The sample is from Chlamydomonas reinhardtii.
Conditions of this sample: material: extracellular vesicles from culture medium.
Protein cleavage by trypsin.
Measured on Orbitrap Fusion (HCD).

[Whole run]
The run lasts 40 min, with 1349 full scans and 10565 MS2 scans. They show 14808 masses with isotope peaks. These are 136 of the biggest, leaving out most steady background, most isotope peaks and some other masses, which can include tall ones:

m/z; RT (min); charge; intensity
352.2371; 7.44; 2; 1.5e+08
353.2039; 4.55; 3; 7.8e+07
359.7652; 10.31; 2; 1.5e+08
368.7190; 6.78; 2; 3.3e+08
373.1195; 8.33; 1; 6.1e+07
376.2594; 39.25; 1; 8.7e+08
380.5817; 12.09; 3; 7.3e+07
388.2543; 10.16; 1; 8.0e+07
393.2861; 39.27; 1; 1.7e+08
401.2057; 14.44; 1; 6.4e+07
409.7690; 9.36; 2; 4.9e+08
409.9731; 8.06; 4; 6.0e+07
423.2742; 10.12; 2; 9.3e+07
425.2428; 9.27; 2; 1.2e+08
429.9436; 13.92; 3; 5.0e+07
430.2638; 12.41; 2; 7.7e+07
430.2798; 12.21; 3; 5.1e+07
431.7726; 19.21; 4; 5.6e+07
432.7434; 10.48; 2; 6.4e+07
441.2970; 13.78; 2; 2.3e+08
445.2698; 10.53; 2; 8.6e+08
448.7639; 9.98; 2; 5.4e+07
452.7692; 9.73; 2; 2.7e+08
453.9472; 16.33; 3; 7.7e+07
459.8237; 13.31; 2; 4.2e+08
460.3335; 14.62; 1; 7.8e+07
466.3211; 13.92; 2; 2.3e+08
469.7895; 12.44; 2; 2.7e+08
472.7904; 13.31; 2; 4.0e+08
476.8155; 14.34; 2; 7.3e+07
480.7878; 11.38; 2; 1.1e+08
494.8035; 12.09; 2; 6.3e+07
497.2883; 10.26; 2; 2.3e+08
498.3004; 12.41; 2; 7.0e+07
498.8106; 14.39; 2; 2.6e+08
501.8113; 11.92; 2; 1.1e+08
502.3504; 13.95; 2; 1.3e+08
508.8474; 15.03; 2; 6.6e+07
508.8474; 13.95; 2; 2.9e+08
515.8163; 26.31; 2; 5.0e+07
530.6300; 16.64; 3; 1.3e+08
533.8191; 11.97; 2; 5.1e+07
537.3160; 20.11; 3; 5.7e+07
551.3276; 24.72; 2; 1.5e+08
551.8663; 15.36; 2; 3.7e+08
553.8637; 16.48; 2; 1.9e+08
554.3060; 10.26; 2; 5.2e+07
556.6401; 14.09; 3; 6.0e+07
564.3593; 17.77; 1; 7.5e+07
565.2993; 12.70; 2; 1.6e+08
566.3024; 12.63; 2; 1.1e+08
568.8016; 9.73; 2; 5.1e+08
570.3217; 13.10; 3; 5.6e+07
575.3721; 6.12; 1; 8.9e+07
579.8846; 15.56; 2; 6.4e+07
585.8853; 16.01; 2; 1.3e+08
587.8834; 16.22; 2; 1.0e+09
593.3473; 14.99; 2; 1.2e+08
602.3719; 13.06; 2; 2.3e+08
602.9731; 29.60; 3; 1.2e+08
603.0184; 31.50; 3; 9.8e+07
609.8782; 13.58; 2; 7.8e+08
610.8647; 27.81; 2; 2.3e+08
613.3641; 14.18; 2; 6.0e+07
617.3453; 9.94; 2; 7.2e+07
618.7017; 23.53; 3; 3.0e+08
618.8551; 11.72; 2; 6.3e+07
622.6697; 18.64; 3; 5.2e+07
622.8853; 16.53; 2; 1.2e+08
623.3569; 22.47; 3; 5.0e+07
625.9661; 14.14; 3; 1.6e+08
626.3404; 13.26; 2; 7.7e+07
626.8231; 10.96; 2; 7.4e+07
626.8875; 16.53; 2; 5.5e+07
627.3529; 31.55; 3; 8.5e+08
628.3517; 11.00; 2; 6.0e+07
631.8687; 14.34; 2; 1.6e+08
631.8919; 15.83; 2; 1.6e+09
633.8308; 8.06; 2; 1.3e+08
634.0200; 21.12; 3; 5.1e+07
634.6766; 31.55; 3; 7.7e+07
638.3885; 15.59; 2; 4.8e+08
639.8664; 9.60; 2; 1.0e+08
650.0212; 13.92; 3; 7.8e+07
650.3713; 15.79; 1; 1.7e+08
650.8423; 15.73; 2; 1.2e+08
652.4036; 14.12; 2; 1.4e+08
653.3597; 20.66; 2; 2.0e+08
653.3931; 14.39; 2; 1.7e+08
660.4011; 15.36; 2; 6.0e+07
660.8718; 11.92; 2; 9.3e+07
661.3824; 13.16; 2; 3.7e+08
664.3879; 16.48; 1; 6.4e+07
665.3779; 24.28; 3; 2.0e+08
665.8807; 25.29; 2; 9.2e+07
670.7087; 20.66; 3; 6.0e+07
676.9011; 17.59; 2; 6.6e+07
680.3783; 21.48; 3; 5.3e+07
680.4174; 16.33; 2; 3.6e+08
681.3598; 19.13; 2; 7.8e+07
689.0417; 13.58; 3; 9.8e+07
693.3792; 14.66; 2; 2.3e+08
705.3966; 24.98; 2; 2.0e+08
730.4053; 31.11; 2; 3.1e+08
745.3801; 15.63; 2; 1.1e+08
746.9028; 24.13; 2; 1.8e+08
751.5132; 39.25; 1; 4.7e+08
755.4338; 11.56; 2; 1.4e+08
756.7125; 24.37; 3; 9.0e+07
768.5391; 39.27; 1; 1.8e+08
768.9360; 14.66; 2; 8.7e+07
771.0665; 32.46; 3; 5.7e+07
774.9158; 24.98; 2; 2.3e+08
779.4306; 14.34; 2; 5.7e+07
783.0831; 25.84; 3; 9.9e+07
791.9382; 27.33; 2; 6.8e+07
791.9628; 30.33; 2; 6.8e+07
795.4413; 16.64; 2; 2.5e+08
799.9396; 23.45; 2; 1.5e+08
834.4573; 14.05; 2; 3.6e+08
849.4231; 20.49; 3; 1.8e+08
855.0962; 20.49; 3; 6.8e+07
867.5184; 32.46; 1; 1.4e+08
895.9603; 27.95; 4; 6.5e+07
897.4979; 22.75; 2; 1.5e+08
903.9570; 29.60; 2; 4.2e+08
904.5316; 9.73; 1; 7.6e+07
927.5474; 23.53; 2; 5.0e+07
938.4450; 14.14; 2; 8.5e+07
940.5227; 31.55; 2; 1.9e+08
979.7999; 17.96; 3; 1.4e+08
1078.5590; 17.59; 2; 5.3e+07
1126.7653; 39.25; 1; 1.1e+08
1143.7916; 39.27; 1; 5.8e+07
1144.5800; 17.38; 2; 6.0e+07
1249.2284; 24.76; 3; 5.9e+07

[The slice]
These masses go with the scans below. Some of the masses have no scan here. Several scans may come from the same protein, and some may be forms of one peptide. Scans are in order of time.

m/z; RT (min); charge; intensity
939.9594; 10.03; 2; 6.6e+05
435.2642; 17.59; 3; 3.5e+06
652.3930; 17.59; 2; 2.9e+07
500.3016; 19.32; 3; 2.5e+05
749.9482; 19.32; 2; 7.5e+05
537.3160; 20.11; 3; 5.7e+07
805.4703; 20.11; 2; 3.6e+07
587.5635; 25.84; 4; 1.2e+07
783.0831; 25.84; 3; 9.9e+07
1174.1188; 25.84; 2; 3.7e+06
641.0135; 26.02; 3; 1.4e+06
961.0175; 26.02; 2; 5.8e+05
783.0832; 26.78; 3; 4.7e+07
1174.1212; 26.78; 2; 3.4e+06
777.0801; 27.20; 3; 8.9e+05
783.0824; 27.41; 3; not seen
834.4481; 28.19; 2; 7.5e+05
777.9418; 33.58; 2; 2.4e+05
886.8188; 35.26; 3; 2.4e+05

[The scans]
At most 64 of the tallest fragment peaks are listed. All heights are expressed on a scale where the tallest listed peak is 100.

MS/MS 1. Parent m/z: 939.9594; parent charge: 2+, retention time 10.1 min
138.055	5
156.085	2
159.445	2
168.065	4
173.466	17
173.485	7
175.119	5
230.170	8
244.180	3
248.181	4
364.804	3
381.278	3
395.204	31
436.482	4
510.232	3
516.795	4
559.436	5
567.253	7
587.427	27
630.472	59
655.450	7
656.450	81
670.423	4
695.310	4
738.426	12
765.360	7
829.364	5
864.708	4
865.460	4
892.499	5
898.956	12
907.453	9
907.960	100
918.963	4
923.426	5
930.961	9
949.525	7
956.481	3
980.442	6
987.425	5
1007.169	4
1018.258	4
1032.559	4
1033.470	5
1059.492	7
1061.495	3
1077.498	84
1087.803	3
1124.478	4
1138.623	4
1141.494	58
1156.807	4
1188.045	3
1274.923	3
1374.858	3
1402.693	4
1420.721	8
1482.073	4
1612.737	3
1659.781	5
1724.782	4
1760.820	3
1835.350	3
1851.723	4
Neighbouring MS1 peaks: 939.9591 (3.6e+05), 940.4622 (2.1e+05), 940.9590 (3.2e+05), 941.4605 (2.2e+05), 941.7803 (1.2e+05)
Proposed sequence: [TMT6plex]-K[TMT6plex]C[Trioxidation]PGGTATM[Oxidation]DGYR
Reliability: 90%
Could also be: none close
Peak labels:
y1+: 175.12
y3+: 395.20
y4+: 510.23
y7+: 829.36
y9+: 987.43
y11+: 1141.49
b1+: 587.43
b2+: 738.43
b4+: 892.50
b5+: 949.53
y7-CH4SO+: 765.36
y9-CH4SO+: 923.43
y10-CH4SO+: 980.44
y11-CH4SO+: 1077.50
y11-NH3+: 1124.48
b6-H2O+: 1032.56
b10-CH4SO+: 1420.72
a1+: 559.44
prec-CH4SO++: 907.96
prec-H2O++: 930.96
cleaved tag: 230.17

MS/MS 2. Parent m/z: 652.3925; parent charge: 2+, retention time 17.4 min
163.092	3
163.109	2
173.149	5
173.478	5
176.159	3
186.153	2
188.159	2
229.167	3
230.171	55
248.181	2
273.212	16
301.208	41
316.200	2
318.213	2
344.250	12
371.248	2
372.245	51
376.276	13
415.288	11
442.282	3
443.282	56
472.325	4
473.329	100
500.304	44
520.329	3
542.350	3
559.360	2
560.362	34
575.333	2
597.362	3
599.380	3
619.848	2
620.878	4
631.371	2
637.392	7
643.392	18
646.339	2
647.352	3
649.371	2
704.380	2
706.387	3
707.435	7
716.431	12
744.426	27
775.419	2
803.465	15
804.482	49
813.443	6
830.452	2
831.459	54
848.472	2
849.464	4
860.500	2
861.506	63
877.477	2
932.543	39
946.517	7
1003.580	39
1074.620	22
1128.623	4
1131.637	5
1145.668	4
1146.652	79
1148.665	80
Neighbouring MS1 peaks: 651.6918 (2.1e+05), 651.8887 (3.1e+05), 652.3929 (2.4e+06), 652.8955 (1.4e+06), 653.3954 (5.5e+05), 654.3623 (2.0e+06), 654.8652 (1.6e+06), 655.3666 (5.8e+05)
Proposed sequence: [TMT6plex]-AAAGPFSPK[TMT6plex]
Reliability: 99%
Could also be: none close
Peak labels:
y1+: 376.28
y2+: 473.33
y3+: 560.36
y4+: 707.44
y5+: 804.48
y6+: 861.51
y7+: 932.54
y8+: 1003.58
b1+: 301.21
b2+: 372.25
b3+: 443.28
b4+: 500.30
b5+: 597.36
b6+: 744.43
b7+: 831.46
y3-H2O+: 542.35
b7-H2O+: 813.44
a1+: 273.21
a2+: 344.25
a3+: 415.29
a6+: 716.43
a7+: 803.47
prec-H2O++: 643.39
cleaved tag: 230.17

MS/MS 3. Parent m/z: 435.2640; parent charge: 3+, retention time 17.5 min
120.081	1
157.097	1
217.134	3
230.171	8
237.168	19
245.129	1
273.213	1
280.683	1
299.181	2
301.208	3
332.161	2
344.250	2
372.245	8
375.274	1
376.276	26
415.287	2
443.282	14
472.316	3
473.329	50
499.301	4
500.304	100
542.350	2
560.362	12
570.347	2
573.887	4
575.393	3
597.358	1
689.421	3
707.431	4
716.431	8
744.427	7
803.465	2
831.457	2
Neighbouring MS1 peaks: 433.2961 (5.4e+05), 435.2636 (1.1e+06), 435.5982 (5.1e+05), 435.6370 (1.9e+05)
Same neutral mass as scan 2, in a different charge state and at about the same time. The peaks in common include that scan's b4+, b5+, b6+, b7+, y1+, y2+, y3+ and y4+.
Proposed sequence: [TMT6plex]-AAAGPFSPK[TMT6plex]
Reliability: 99%
Could also be: none close
Peak labels:
y1+: 376.28
y2+: 473.33
y2++: 237.17
y3+: 560.36
y3++: 280.68
y4+: 707.43
b1+: 301.21
b2+: 372.25
b3+: 443.28
b4+: 500.30
b5+: 597.36
b6+: 744.43
b7+: 831.46
y3-H2O+: 542.35
y4-H2O+: 689.42
a1+: 273.21
a2+: 344.25
a3+: 415.29
a6+: 716.43
a7+: 803.47
internal-PF-CO: 217.13
internal-PF: 245.13
internal-PFS: 332.16
Imm-F: 120.08
cleaved tag: 230.17

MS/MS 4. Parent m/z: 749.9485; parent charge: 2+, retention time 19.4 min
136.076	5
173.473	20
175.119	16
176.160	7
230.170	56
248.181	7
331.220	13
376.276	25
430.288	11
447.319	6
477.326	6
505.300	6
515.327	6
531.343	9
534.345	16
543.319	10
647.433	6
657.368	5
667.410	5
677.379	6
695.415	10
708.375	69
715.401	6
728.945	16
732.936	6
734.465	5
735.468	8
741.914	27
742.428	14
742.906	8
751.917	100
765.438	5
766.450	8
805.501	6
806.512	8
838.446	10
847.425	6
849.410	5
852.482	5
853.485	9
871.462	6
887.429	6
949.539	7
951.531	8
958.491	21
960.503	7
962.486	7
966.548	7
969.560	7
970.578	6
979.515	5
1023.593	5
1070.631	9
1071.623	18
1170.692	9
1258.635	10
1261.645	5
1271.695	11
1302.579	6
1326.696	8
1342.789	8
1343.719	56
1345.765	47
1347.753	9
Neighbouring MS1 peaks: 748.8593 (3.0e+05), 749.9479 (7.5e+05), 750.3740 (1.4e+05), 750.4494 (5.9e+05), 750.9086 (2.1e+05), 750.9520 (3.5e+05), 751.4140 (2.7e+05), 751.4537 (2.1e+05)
Proposed sequence: [TMT6plex]-TVTYASIGTK[TMT6plex]
Reliability: 90%
Could also be: none close
Peak labels:
y1+: 376.28
y2+: 477.33
y3+: 534.35
y4+: 647.43
y5+: 734.47
y6+: 805.50
b1+: 331.22
b2+: 430.29
b5+: 765.44
y7-NH3+: 951.53
Imm-Y: 136.08
cleaved tag: 230.17

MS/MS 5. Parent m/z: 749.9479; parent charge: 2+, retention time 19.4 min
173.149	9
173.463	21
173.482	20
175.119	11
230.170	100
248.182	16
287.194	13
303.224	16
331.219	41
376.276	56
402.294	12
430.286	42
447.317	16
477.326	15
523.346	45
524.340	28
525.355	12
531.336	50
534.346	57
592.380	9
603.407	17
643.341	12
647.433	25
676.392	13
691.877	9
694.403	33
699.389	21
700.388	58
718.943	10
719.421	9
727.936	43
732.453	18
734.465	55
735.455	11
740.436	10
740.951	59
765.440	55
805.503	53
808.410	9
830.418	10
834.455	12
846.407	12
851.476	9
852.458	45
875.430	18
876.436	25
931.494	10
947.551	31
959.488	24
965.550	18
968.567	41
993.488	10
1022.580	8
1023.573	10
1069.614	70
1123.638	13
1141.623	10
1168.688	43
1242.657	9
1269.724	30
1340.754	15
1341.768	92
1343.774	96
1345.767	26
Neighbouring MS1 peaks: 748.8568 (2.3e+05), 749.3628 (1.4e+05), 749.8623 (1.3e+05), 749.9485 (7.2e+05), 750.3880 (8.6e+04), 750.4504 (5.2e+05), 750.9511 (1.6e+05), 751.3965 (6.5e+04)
The same precursor as scan 4 and at about the same time. Shared peaks include scan 4's b2+, b5+, y1+, y2+, y3+, y4+, y5+ and y6+.
Proposed sequence: [TMT6plex]-TVTYASIGTK[TMT6plex]
Reliability: 99%
Could also be: none close
Peak labels:
y1+: 376.28
y2+: 477.33
y3+: 534.35
y4+: 647.43
y5+: 734.47
y6+: 805.50
y7+: 968.57
y8+: 1069.61
y9+: 1168.69
b1+: 331.22
b2+: 430.29
b3+: 531.34
b4+: 694.40
b5+: 765.44
b6+: 852.46
b7+: 965.55
b8+: 1022.58
b9+: 1123.64
b4-H2O+: 676.39
b6-H2O+: 834.46
b7-H2O+: 947.55
a1+: 303.22
a2+: 402.29
prec-H2O++: 740.95
cleaved tag: 230.17

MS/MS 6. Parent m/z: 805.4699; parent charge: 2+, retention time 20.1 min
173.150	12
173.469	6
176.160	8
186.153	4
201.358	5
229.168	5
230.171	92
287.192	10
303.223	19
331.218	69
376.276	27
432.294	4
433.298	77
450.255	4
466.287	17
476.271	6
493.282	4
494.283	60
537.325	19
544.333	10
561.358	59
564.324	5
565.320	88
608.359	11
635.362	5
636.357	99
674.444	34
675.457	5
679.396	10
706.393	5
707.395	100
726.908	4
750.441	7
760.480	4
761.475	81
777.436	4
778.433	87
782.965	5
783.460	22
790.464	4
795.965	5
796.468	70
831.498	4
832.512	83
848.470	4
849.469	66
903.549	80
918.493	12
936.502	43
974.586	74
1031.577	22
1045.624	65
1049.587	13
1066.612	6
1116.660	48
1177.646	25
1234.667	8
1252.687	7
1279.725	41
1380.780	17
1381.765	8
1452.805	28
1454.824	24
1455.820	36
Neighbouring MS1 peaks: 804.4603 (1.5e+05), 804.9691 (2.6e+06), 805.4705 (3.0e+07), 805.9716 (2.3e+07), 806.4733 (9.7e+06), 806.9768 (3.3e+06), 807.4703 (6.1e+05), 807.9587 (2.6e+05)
Proposed sequence: [TMT6plex]-TYAAAAASLQGK[TMT6plex]
Reliability: 99%
Could also be: none close
Peak labels:
y1+: 376.28
y2+: 433.30
y3+: 561.36
y4+: 674.44
y5+: 761.48
y6+: 832.51
y7+: 903.55
y8+: 974.59
y9+: 1045.62
y10+: 1116.66
y11+: 1279.73
b1+: 331.22
b2+: 494.28
b3+: 565.32
b4+: 636.36
b5+: 707.40
b6+: 778.43
b7+: 849.47
b8+: 936.50
b9+: 1049.59
b10+: 1177.65
b11+: 1234.67
y3-NH3+: 544.33
b2-H2O+: 476.27
b8-H2O+: 918.49
b9-H2O+: 1031.58
a1+: 303.22
a2+: 466.29
a3+: 537.33
a4+: 608.36
a5+: 679.40
a6+: 750.44
prec-H2O++: 796.47
cleaved tag: 230.17

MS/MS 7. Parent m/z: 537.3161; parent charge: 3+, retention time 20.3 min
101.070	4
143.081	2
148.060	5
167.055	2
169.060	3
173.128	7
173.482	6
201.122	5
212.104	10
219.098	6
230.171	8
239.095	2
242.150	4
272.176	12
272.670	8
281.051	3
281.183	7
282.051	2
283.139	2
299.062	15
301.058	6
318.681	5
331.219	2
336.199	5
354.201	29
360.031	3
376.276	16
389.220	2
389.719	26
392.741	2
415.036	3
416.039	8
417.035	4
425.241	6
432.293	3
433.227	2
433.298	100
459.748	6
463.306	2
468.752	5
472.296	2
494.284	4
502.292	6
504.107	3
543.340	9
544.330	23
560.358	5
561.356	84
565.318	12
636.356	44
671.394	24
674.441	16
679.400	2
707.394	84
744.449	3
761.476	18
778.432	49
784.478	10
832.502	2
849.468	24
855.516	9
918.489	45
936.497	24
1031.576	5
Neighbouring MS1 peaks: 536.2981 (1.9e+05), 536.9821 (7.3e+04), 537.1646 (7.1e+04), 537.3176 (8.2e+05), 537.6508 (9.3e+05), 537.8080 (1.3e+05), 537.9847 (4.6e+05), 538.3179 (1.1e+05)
Same neutral mass as scan 6, in a different charge state and at about the same time. The peaks in common include scan 6's b7+, b8+, y1+, y2+, y3+, y4+, y5+ and y6+.
Proposed sequence: [TMT6plex]-TYAAAAASLQGK[TMT6plex]
Reliability: 99%
Could also be: none close
Peak labels:
y1+: 376.28
y2+: 433.30
y3+: 561.36
y3++: 281.18
y4+: 674.44
y5+: 761.48
y6+: 832.50
b1+: 331.22
b2+: 494.28
b3+: 565.32
b4+: 636.36
b5+: 707.39
b6+: 778.43
b7+: 849.47
b8+: 936.50
y3-NH3+: 544.33
y3-NH3++: 272.67
y5-NH3+: 744.45
b8-H2O+: 918.49
b9-H2O+: 1031.58
a5+: 679.40
internal-AA: 143.08
internal-SL-CO: 173.13
internal-SL: 201.12
internal-LQ: 242.15
Imm-Q: 101.07
cleaved tag: 230.17

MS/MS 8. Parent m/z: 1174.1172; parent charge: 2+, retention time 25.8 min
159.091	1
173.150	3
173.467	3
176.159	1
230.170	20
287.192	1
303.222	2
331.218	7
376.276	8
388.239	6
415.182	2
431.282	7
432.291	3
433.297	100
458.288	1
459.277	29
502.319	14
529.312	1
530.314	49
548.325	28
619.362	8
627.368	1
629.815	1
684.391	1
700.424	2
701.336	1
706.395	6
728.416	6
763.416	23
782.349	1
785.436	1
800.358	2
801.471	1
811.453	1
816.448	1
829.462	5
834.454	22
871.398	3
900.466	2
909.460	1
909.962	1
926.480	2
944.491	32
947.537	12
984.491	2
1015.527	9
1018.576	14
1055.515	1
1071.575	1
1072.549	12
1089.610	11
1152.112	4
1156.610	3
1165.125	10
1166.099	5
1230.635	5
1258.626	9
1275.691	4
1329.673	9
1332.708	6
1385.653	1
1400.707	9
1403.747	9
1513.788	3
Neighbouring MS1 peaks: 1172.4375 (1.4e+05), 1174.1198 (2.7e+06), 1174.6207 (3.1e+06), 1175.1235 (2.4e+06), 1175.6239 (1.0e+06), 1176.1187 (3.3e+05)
Proposed sequence: [TMT6plex]-TGAAPTTDAGWAALAGSAN[Deamidated]GK[TMT6plex]
Reliability: 99%
Could also be: none close
Peak labels:
y1+: 376.28
y2+: 433.30
y3+: 548.33
y4+: 619.36
y5+: 706.40
y6+: 763.42
y7+: 834.45
y8+: 947.54
y9+: 1018.58
y10+: 1089.61
y11+: 1275.69
y12+: 1332.71
y13+: 1403.75
y17++: 909.46
b1+: 331.22
b2+: 388.24
b3+: 459.28
b4+: 530.31
b5+: 627.37
b6+: 728.42
b7+: 829.46
b8+: 944.49
b9+: 1015.53
b10+: 1072.55
b11+: 1258.63
b12+: 1329.67
b13+: 1400.71
b14+: 1513.79
y7-H2O+: 816.45
y17-H2O++: 900.47
b7-H2O+: 811.45
b8-H2O+: 926.48
a1+: 303.22
a3+: 431.28
a4+: 502.32
a6+: 700.42
a7+: 801.47
a11+: 1230.64
prec-H2O++: 1165.13
internal-PTTD: 415.18
Imm-W: 159.09
cleaved tag: 230.17
y17++ 13C: 909.96

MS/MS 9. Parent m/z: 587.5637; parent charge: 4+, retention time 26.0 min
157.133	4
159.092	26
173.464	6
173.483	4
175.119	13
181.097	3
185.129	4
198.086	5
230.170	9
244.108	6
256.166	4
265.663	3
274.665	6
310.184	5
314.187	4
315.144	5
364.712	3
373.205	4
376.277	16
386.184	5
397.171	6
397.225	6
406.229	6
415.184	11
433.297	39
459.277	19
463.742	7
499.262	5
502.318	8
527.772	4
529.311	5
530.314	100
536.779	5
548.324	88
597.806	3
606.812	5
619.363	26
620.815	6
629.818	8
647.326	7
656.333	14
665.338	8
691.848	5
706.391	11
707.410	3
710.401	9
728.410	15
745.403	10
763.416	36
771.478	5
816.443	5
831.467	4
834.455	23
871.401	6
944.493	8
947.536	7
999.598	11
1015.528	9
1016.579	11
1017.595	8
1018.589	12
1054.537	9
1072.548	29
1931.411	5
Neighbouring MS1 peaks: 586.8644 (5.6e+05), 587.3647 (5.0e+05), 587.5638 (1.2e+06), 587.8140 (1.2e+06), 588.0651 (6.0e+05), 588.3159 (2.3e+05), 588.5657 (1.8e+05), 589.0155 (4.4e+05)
Same neutral mass as scan 8, at another charge and at about the same time. Recurring here: that scan's y1+, y2+, y3+, y4+, y5+, y6+, y7+ and y8+.
Proposed sequence: [TMT6plex]-TGAAPTTDAGWAALAGSAN[Deamidated]GK[TMT6plex]
Reliability: 99%
Could also be: none close
Peak labels:
y1+: 376.28
y2+: 433.30
y3+: 548.32
y3++: 274.67
y4+: 619.36
y4++: 310.18
y5+: 706.39
y6+: 763.42
y7+: 834.46
y8+: 947.54
b3+: 459.28
b4+: 530.31
b6+: 728.41
b8+: 944.49
b9+: 1015.53
b10+: 1072.55
y6-H2O+: 745.40
y6-H2O++: 373.21
y7-H2O+: 816.44
b6-H2O+: 710.40
b10-H2O+: 1054.54
a4+: 502.32
internal-AL-CO: 157.13
internal-AL: 185.13
internal-GW: 244.11
internal-AAL: 256.17
internal-AGW: 315.14
internal-AGWA: 386.18
internal-PTTD: 415.18
Imm-W: 159.09
cleaved tag: 230.17

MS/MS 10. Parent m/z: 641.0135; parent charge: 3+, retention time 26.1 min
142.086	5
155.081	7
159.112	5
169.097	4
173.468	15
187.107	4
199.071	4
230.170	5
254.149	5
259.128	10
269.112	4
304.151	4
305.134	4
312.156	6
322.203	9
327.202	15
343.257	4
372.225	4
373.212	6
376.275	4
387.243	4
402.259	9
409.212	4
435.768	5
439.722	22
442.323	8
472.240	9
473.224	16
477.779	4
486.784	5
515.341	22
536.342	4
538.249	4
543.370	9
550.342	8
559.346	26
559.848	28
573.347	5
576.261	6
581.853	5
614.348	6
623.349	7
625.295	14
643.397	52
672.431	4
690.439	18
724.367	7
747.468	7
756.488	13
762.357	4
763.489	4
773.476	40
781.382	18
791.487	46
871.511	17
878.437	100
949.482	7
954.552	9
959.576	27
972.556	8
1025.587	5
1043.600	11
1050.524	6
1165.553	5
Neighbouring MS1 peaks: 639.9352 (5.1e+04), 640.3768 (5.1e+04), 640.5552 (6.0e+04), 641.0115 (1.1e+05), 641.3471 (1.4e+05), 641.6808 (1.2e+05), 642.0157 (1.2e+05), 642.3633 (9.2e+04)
Proposed sequence: [TMT6plex]-ATIQLDTAPGVFESSR
Reliability: 99%
Could also be: none close
Peak labels:
y5+: 625.30
y6+: 724.37
y7+: 781.38
y8+: 878.44
y8++: 439.72
y9+: 949.48
y10+: 1050.52
y11+: 1165.55
b2+: 402.26
b3+: 515.34
b4+: 643.40
b5+: 756.49
b6+: 871.51
b7+: 972.56
b8+: 1043.60
y5-H2O++: 304.15
b7-H2O+: 954.55
b8-H2O+: 1025.59
internal-PG: 155.08
internal-AP: 169.10
internal-PGV: 254.15
cleaved tag: 230.17

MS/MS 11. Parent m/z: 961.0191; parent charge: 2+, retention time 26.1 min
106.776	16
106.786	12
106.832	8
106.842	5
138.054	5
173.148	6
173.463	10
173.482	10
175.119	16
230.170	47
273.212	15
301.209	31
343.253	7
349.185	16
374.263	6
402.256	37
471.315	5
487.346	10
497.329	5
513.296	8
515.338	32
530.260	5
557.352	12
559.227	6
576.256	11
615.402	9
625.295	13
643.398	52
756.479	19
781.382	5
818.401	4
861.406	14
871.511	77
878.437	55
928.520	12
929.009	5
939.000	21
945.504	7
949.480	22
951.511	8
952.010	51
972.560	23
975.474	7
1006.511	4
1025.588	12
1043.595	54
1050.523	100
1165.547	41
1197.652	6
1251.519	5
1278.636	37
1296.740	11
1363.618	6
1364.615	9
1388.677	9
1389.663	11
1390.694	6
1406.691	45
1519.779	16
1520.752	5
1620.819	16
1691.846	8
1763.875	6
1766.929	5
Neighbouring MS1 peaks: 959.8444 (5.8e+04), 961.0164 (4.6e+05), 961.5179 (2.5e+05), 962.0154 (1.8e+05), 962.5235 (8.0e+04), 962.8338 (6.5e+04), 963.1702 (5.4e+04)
The same neutral mass as scan 10, in a different charge state and at about the same time. Recurring here: scan 10's b7+, b8+, y5+, y7+, y8+, y9+, y10+ and y11+.
Proposed sequence: [TMT6plex]-ATIQLDTAPGVFESSR
Reliability: 99%
Could also be: none close
Peak labels:
y1+: 175.12
y3+: 349.19
y5+: 625.30
y7+: 781.38
y8+: 878.44
y9+: 949.48
y10+: 1050.52
y11+: 1165.55
y12+: 1278.64
y13+: 1406.69
y14+: 1519.78
y15+: 1620.82
b1+: 301.21
b2+: 402.26
b3+: 515.34
b4+: 643.40
b5+: 756.48
b6+: 871.51
b7+: 972.56
b8+: 1043.60
b11+: 1296.74
y8-NH3+: 861.41
y13-H2O+: 1388.68
y13-NH3+: 1389.66
b3-H2O+: 497.33
b8-H2O+: 1025.59
a1+: 273.21
a2+: 374.26
a3+: 487.35
a4+: 615.40
prec-H2O++: 952.01
internal-PGVFE: 530.26
cleaved tag: 230.17

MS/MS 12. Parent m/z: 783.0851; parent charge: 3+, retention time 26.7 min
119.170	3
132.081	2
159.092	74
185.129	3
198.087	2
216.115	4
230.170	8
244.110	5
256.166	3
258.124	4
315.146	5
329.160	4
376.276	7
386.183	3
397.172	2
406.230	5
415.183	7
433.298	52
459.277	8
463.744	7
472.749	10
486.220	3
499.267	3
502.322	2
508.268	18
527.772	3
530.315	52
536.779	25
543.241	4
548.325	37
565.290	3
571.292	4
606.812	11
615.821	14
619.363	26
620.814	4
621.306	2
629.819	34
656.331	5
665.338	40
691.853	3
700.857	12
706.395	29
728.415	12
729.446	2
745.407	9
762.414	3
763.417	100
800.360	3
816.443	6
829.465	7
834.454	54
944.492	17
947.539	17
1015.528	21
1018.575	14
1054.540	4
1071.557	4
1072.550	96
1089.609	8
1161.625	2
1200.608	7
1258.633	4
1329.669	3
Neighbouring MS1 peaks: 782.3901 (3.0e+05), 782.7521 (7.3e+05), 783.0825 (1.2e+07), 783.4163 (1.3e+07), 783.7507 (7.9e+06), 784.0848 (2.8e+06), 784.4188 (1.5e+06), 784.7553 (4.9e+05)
Same neutral mass as scan 9, in a different charge state. Recurring here: scan 9's y1+, y2+, y3+, y4+, y5+, y6+, y7+ and y8+.
Proposed sequence: [TMT6plex]-TGAAPTTDAGWAALAGSAN[Deamidated]GK[TMT6plex]
Reliability: 99%
Could also be: none close
Peak labels:
y1+: 376.28
y2+: 433.30
y3+: 548.33
y4+: 619.36
y5+: 706.40
y6+: 763.42
y7+: 834.45
y8+: 947.54
y9+: 1018.58
y10+: 1089.61
b3+: 459.28
b4+: 530.32
b6+: 728.42
b7+: 829.47
b8+: 944.49
b9+: 1015.53
b10+: 1072.55
b11+: 1258.63
b12+: 1329.67
y6-H2O+: 745.41
y7-H2O+: 816.44
b10-H2O+: 1054.54
a4+: 502.32
internal-AL: 185.13
internal-GW-CO: 216.12
internal-GW: 244.11
internal-AAL: 256.17
internal-WA: 258.12
internal-AGW: 315.15
internal-WAA: 329.16
internal-AGWA: 386.18
internal-PTTD: 415.18
internal-PTTDA: 486.22
internal-PTTDAG: 543.24
Imm-W: 159.09
cleaved tag: 230.17

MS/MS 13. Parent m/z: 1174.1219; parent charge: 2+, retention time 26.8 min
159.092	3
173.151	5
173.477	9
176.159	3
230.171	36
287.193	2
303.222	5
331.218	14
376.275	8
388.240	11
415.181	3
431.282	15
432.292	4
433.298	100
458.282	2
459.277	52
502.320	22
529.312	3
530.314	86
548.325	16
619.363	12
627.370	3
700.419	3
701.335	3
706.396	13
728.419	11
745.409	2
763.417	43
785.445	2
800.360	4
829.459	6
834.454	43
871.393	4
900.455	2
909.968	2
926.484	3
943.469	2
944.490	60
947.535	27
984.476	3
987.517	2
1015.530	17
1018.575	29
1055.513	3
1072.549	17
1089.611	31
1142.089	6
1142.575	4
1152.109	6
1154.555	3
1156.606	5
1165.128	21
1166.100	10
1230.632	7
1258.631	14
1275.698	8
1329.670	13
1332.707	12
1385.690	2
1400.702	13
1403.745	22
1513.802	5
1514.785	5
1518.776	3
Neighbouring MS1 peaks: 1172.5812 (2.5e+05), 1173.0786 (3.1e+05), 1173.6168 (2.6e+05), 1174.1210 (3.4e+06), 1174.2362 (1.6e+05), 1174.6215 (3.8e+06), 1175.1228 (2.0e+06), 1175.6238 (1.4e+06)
Same neutral mass as scan 9, at another charge. Recurring here: that scan's y1+, y2+, y3+, y4+, y5+, y6+, y7+ and y8+.
Proposed sequence: [TMT6plex]-TGAAPTTDAGWAALAGSAN[Deamidated]GK[TMT6plex]
Reliability: 99%
Could also be: none close
Peak labels:
y1+: 376.28
y2+: 433.30
y3+: 548.33
y4+: 619.36
y5+: 706.40
y6+: 763.42
y7+: 834.45
y8+: 947.54
y9+: 1018.58
y10+: 1089.61
y11+: 1275.70
y12+: 1332.71
y13+: 1403.75
y14+: 1518.78
b1+: 331.22
b2+: 388.24
b3+: 459.28
b4+: 530.31
b5+: 627.37
b6+: 728.42
b7+: 829.46
b8+: 944.49
b9+: 1015.53
b10+: 1072.55
b11+: 1258.63
b12+: 1329.67
b13+: 1400.70
b14+: 1513.80
y6-H2O+: 745.41
y17-H2O++: 900.46
b8-H2O+: 926.48
a1+: 303.22
a3+: 431.28
a4+: 502.32
a6+: 700.42
a11+: 1230.63
prec-H2O++: 1165.13
internal-PTTD: 415.18
Imm-W: 159.09
cleaved tag: 230.17

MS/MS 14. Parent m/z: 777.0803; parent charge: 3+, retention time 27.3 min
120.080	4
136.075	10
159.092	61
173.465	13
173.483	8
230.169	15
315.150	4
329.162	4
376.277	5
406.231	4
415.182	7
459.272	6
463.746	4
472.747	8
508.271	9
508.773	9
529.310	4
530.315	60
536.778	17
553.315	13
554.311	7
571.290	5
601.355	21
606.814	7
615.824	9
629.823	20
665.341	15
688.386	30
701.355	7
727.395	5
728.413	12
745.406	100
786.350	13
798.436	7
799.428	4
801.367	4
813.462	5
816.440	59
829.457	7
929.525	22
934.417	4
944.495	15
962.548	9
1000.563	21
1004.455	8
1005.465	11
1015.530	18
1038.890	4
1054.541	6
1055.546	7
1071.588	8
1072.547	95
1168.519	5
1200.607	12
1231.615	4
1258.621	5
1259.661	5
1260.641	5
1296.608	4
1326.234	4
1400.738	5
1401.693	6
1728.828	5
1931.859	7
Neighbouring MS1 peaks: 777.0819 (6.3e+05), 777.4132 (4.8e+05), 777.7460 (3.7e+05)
Compared with scan 8, the neutral mass is about 18.00 Da lighter. Shared peaks include scan 8's b4+, b6+, b7+, b8+, b9+, b10+, b11+ and y1+. Moved by the same mass: scan 8's y4+ to 601.36, y5+ to 688.39, y6+ to 745.41, y7+ to 816.44, y8+ to 929.53.
Proposed sequence: [TMT6plex]-TGAAPTTDAGWAALAGSAN[Ammonia-loss]GK[TMT6plex]
Reliability: 70%
Could also be: none of these, probability 30%
Peak labels:
y1+: 376.28
y4+: 601.36
y5+: 688.39
y6+: 745.41
y7+: 816.44
y8+: 929.53
y9+: 1000.56
y10+: 1071.59
b3+: 459.27
b4+: 530.32
b6+: 728.41
b7+: 829.46
b8+: 944.50
b9+: 1015.53
b10+: 1072.55
b11+: 1258.62
y6-H2O+: 727.40
y7-H2O+: 798.44
y7-NH3+: 799.43
b10-H2O+: 1054.54
internal-WAA: 329.16
internal-PTTD: 415.18
Imm-W: 159.09
cleaved tag: 230.17
b10-H2O+ 13C: 1055.55

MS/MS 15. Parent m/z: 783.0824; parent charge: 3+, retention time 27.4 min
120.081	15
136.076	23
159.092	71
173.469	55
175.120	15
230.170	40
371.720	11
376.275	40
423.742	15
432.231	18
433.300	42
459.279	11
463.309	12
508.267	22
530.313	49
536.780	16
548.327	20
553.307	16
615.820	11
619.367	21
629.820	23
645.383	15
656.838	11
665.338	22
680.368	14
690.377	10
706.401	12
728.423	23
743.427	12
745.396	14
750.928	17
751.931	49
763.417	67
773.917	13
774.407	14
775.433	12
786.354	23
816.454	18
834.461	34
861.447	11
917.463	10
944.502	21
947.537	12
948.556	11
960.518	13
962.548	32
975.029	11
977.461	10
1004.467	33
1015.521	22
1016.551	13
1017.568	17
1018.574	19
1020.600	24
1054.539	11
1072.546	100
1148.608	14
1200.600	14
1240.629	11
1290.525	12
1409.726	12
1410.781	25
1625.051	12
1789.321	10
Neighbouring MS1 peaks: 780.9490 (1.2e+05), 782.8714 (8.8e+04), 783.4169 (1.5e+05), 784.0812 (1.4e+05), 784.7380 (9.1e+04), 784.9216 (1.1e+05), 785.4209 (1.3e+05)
The same neutral mass as scan 9, at another charge. Shared peaks include scan 9's y1+, y2+, y3+, y4+, y5+, y6+, y7+ and y8+.
Proposed sequence: [TMT6plex]-TGAAPTTDAGWAALAGSAN[Deamidated]GK[TMT6plex]
Reliability: 99%
Could also be: none close
Peak labels:
y1+: 376.28
y2+: 433.30
y3+: 548.33
y4+: 619.37
y5+: 706.40
y6+: 763.42
y7+: 834.46
y8+: 947.54
y9+: 1018.57
b3+: 459.28
b4+: 530.31
b6+: 728.42
b8+: 944.50
b9+: 1015.52
b10+: 1072.55
y6-H2O+: 745.40
y7-H2O+: 816.45
b10-H2O+: 1054.54
b11-H2O+: 1240.63
Imm-W: 159.09
cleaved tag: 230.17

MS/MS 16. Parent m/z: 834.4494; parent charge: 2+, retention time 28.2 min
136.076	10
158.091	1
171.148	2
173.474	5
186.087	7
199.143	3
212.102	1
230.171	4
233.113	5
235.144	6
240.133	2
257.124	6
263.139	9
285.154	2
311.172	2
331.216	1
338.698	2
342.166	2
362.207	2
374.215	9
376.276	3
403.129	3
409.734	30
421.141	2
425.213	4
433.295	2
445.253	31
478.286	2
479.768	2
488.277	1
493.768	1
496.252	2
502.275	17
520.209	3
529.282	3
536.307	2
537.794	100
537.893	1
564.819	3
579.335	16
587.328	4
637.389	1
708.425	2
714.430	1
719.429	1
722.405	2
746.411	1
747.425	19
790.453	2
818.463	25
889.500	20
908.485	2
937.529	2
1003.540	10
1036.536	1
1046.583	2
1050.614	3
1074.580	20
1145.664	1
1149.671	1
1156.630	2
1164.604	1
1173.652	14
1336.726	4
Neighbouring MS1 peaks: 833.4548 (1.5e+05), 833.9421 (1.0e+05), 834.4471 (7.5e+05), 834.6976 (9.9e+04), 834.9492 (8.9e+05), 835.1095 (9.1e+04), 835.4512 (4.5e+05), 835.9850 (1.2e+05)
Proposed sequence: [TMT6plex]-TFTPAAANAVYVVD
Reliability: 99%
Could also be: none close
Peak labels:
y2+: 233.11
b1+: 331.22
b2+: 478.29
b3+: 579.34
b5+: 747.43
b6+: 818.46
b7+: 889.50
b8+: 1003.54
b9+: 1074.58
b10+: 1173.65
b11+: 1336.73
b10-NH3+: 1156.63
a5+: 719.43
a9+: 1046.58
internal-PAA: 240.13
internal-AAN: 257.12
internal-NAV: 285.15
internal-PAAA: 311.17
internal-VYV: 362.21
internal-PAAAN: 425.21
internal-PAAANA: 496.25
Imm-Y: 136.08
cleaved tag: 230.17

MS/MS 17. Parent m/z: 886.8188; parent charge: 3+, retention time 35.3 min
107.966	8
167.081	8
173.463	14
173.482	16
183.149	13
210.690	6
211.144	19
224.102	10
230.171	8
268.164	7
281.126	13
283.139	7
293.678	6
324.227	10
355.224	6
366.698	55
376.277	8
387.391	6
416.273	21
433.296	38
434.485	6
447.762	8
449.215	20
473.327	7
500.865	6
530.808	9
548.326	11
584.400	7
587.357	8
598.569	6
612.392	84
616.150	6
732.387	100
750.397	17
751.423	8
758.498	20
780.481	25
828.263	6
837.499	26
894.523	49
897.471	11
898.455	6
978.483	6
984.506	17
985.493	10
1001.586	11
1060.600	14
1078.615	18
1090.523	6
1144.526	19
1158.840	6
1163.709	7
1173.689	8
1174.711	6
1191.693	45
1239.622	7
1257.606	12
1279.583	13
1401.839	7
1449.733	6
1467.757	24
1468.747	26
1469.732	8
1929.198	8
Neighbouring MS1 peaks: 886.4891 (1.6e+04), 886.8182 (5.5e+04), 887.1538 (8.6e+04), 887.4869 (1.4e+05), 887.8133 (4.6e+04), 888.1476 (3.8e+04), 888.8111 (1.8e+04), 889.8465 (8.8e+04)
Proposed sequence: [TMT6plex]-SVPVPAGGPSLPILC[Carbamidomethyl]SFW[Oxidation]DGK[TMT6plex]
Reliability: 90%
Could also be: none close
Peak labels:
y1+: 376.28
y2+: 433.30
y3+: 548.33
y4+: 750.40
y5+: 897.47
y6+: 984.51
y7+: 1144.53
y8+: 1257.61
y10+: 1467.76
b2+: 416.27
b4+: 612.39
b6+: 780.48
b7+: 837.50
b8+: 894.52
b10+: 1078.62
b11+: 1191.69
b13+: 1401.84
y4-H2O+: 732.39
y4-H2O++: 366.70
y8-H2O+: 1239.62
y10-H2O+: 1449.73
b10-H2O+: 1060.60
b11-H2O+: 1173.69
a4+: 584.40
internal-LP-CO: 183.15
internal-LP: 211.14
internal-VPA: 268.16
internal-PAGG: 283.14
internal-LPI: 324.23
cleaved tag: 230.17

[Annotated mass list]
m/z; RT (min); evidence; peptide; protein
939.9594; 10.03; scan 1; [TMT6plex]-K[TMT6plex]C[Trioxidation]PGGTATM[Oxidation]DGYR; Tyrosine-protein kinase ephrin type A/B receptor-like domain-containing protein (A8J9H7)
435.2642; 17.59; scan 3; [TMT6plex]-AAAGPFSPK[TMT6plex]; Tyrosine-protein kinase ephrin type A/B receptor-like domain-containing protein (A8J9H7)
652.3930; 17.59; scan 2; [TMT6plex]-AAAGPFSPK[TMT6plex]; Tyrosine-protein kinase ephrin type A/B receptor-like domain-containing protein (A8J9H7)
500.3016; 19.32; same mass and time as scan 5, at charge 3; [TMT6plex]-TVTYASIGTK[TMT6plex]; Tyrosine-protein kinase ephrin type A/B receptor-like domain-containing protein (A8J9H7)
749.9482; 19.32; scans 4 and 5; [TMT6plex]-TVTYASIGTK[TMT6plex]; Tyrosine-protein kinase ephrin type A/B receptor-like domain-containing protein (A8J9H7)
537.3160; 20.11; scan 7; [TMT6plex]-TYAAAAASLQGK[TMT6plex]; Tyrosine-protein kinase ephrin type A/B receptor-like domain-containing protein (A8J9H7)
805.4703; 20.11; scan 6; [TMT6plex]-TYAAAAASLQGK[TMT6plex]; Tyrosine-protein kinase ephrin type A/B receptor-like domain-containing protein (A8J9H7)
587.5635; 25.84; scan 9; [TMT6plex]-TGAAPTTDAGWAALAGSAN[Deamidated]GK[TMT6plex]; Tyrosine-protein kinase ephrin type A/B receptor-like domain-containing protein (A8J9H7)
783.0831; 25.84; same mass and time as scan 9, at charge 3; [TMT6plex]-TGAAPTTDAGWAALAGSAN[Deamidated]GK[TMT6plex]; Tyrosine-protein kinase ephrin type A/B receptor-like domain-containing protein (A8J9H7)
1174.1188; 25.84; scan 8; [TMT6plex]-TGAAPTTDAGWAALAGSAN[Deamidated]GK[TMT6plex]; Tyrosine-protein kinase ephrin type A/B receptor-like domain-containing protein (A8J9H7)
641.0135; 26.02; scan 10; [TMT6plex]-ATIQLDTAPGVFESSR; Tyrosine-protein kinase ephrin type A/B receptor-like domain-containing protein (A8J9H7)
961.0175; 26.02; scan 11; [TMT6plex]-ATIQLDTAPGVFESSR; Tyrosine-protein kinase ephrin type A/B receptor-like domain-containing protein (A8J9H7)
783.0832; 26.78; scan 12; [TMT6plex]-TGAAPTTDAGWAALAGSAN[Deamidated]GK[TMT6plex]; Tyrosine-protein kinase ephrin type A/B receptor-like domain-containing protein (A8J9H7)
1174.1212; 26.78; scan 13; [TMT6plex]-TGAAPTTDAGWAALAGSAN[Deamidated]GK[TMT6plex]; Tyrosine-protein kinase ephrin type A/B receptor-like domain-containing protein (A8J9H7)
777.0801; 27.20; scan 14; [TMT6plex]-TGAAPTTDAGWAALAGSAN[Ammonia-loss]GK[TMT6plex] (uncertain); Tyrosine-protein kinase ephrin type A/B receptor-like domain-containing protein (A8J9H7), if the peptide is right
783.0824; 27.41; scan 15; [TMT6plex]-TGAAPTTDAGWAALAGSAN[Deamidated]GK[TMT6plex]; Tyrosine-protein kinase ephrin type A/B receptor-like domain-containing protein (A8J9H7)
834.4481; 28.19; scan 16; [TMT6plex]-TFTPAAANAVYVVD; Tyrosine-protein kinase ephrin type A/B receptor-like domain-containing protein (A8J9H7)
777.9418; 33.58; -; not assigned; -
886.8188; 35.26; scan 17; [TMT6plex]-SVPVPAGGPSLPILC[Carbamidomethyl]SFW[Oxidation]DGK[TMT6plex]; Tyrosine-protein kinase ephrin type A/B receptor-like domain-containing protein (A8J9H7)

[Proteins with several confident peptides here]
- Scans 1, 2, 3, 4, 5, 6, 7, 8, 9, 10, 11, 12, 13, 15, 16 and 17: 8 peptides of Tyrosine-protein kinase ephrin type A/B receptor-like domain-containing protein (CHLRE_16g650600v5, A8J9H7). These scans cover residues 116-125, 191-206, 252-265, 580-591, 646-687, 1117-1125 and 1215-1227 of its 1987 residues. Scan 14 may belong here too.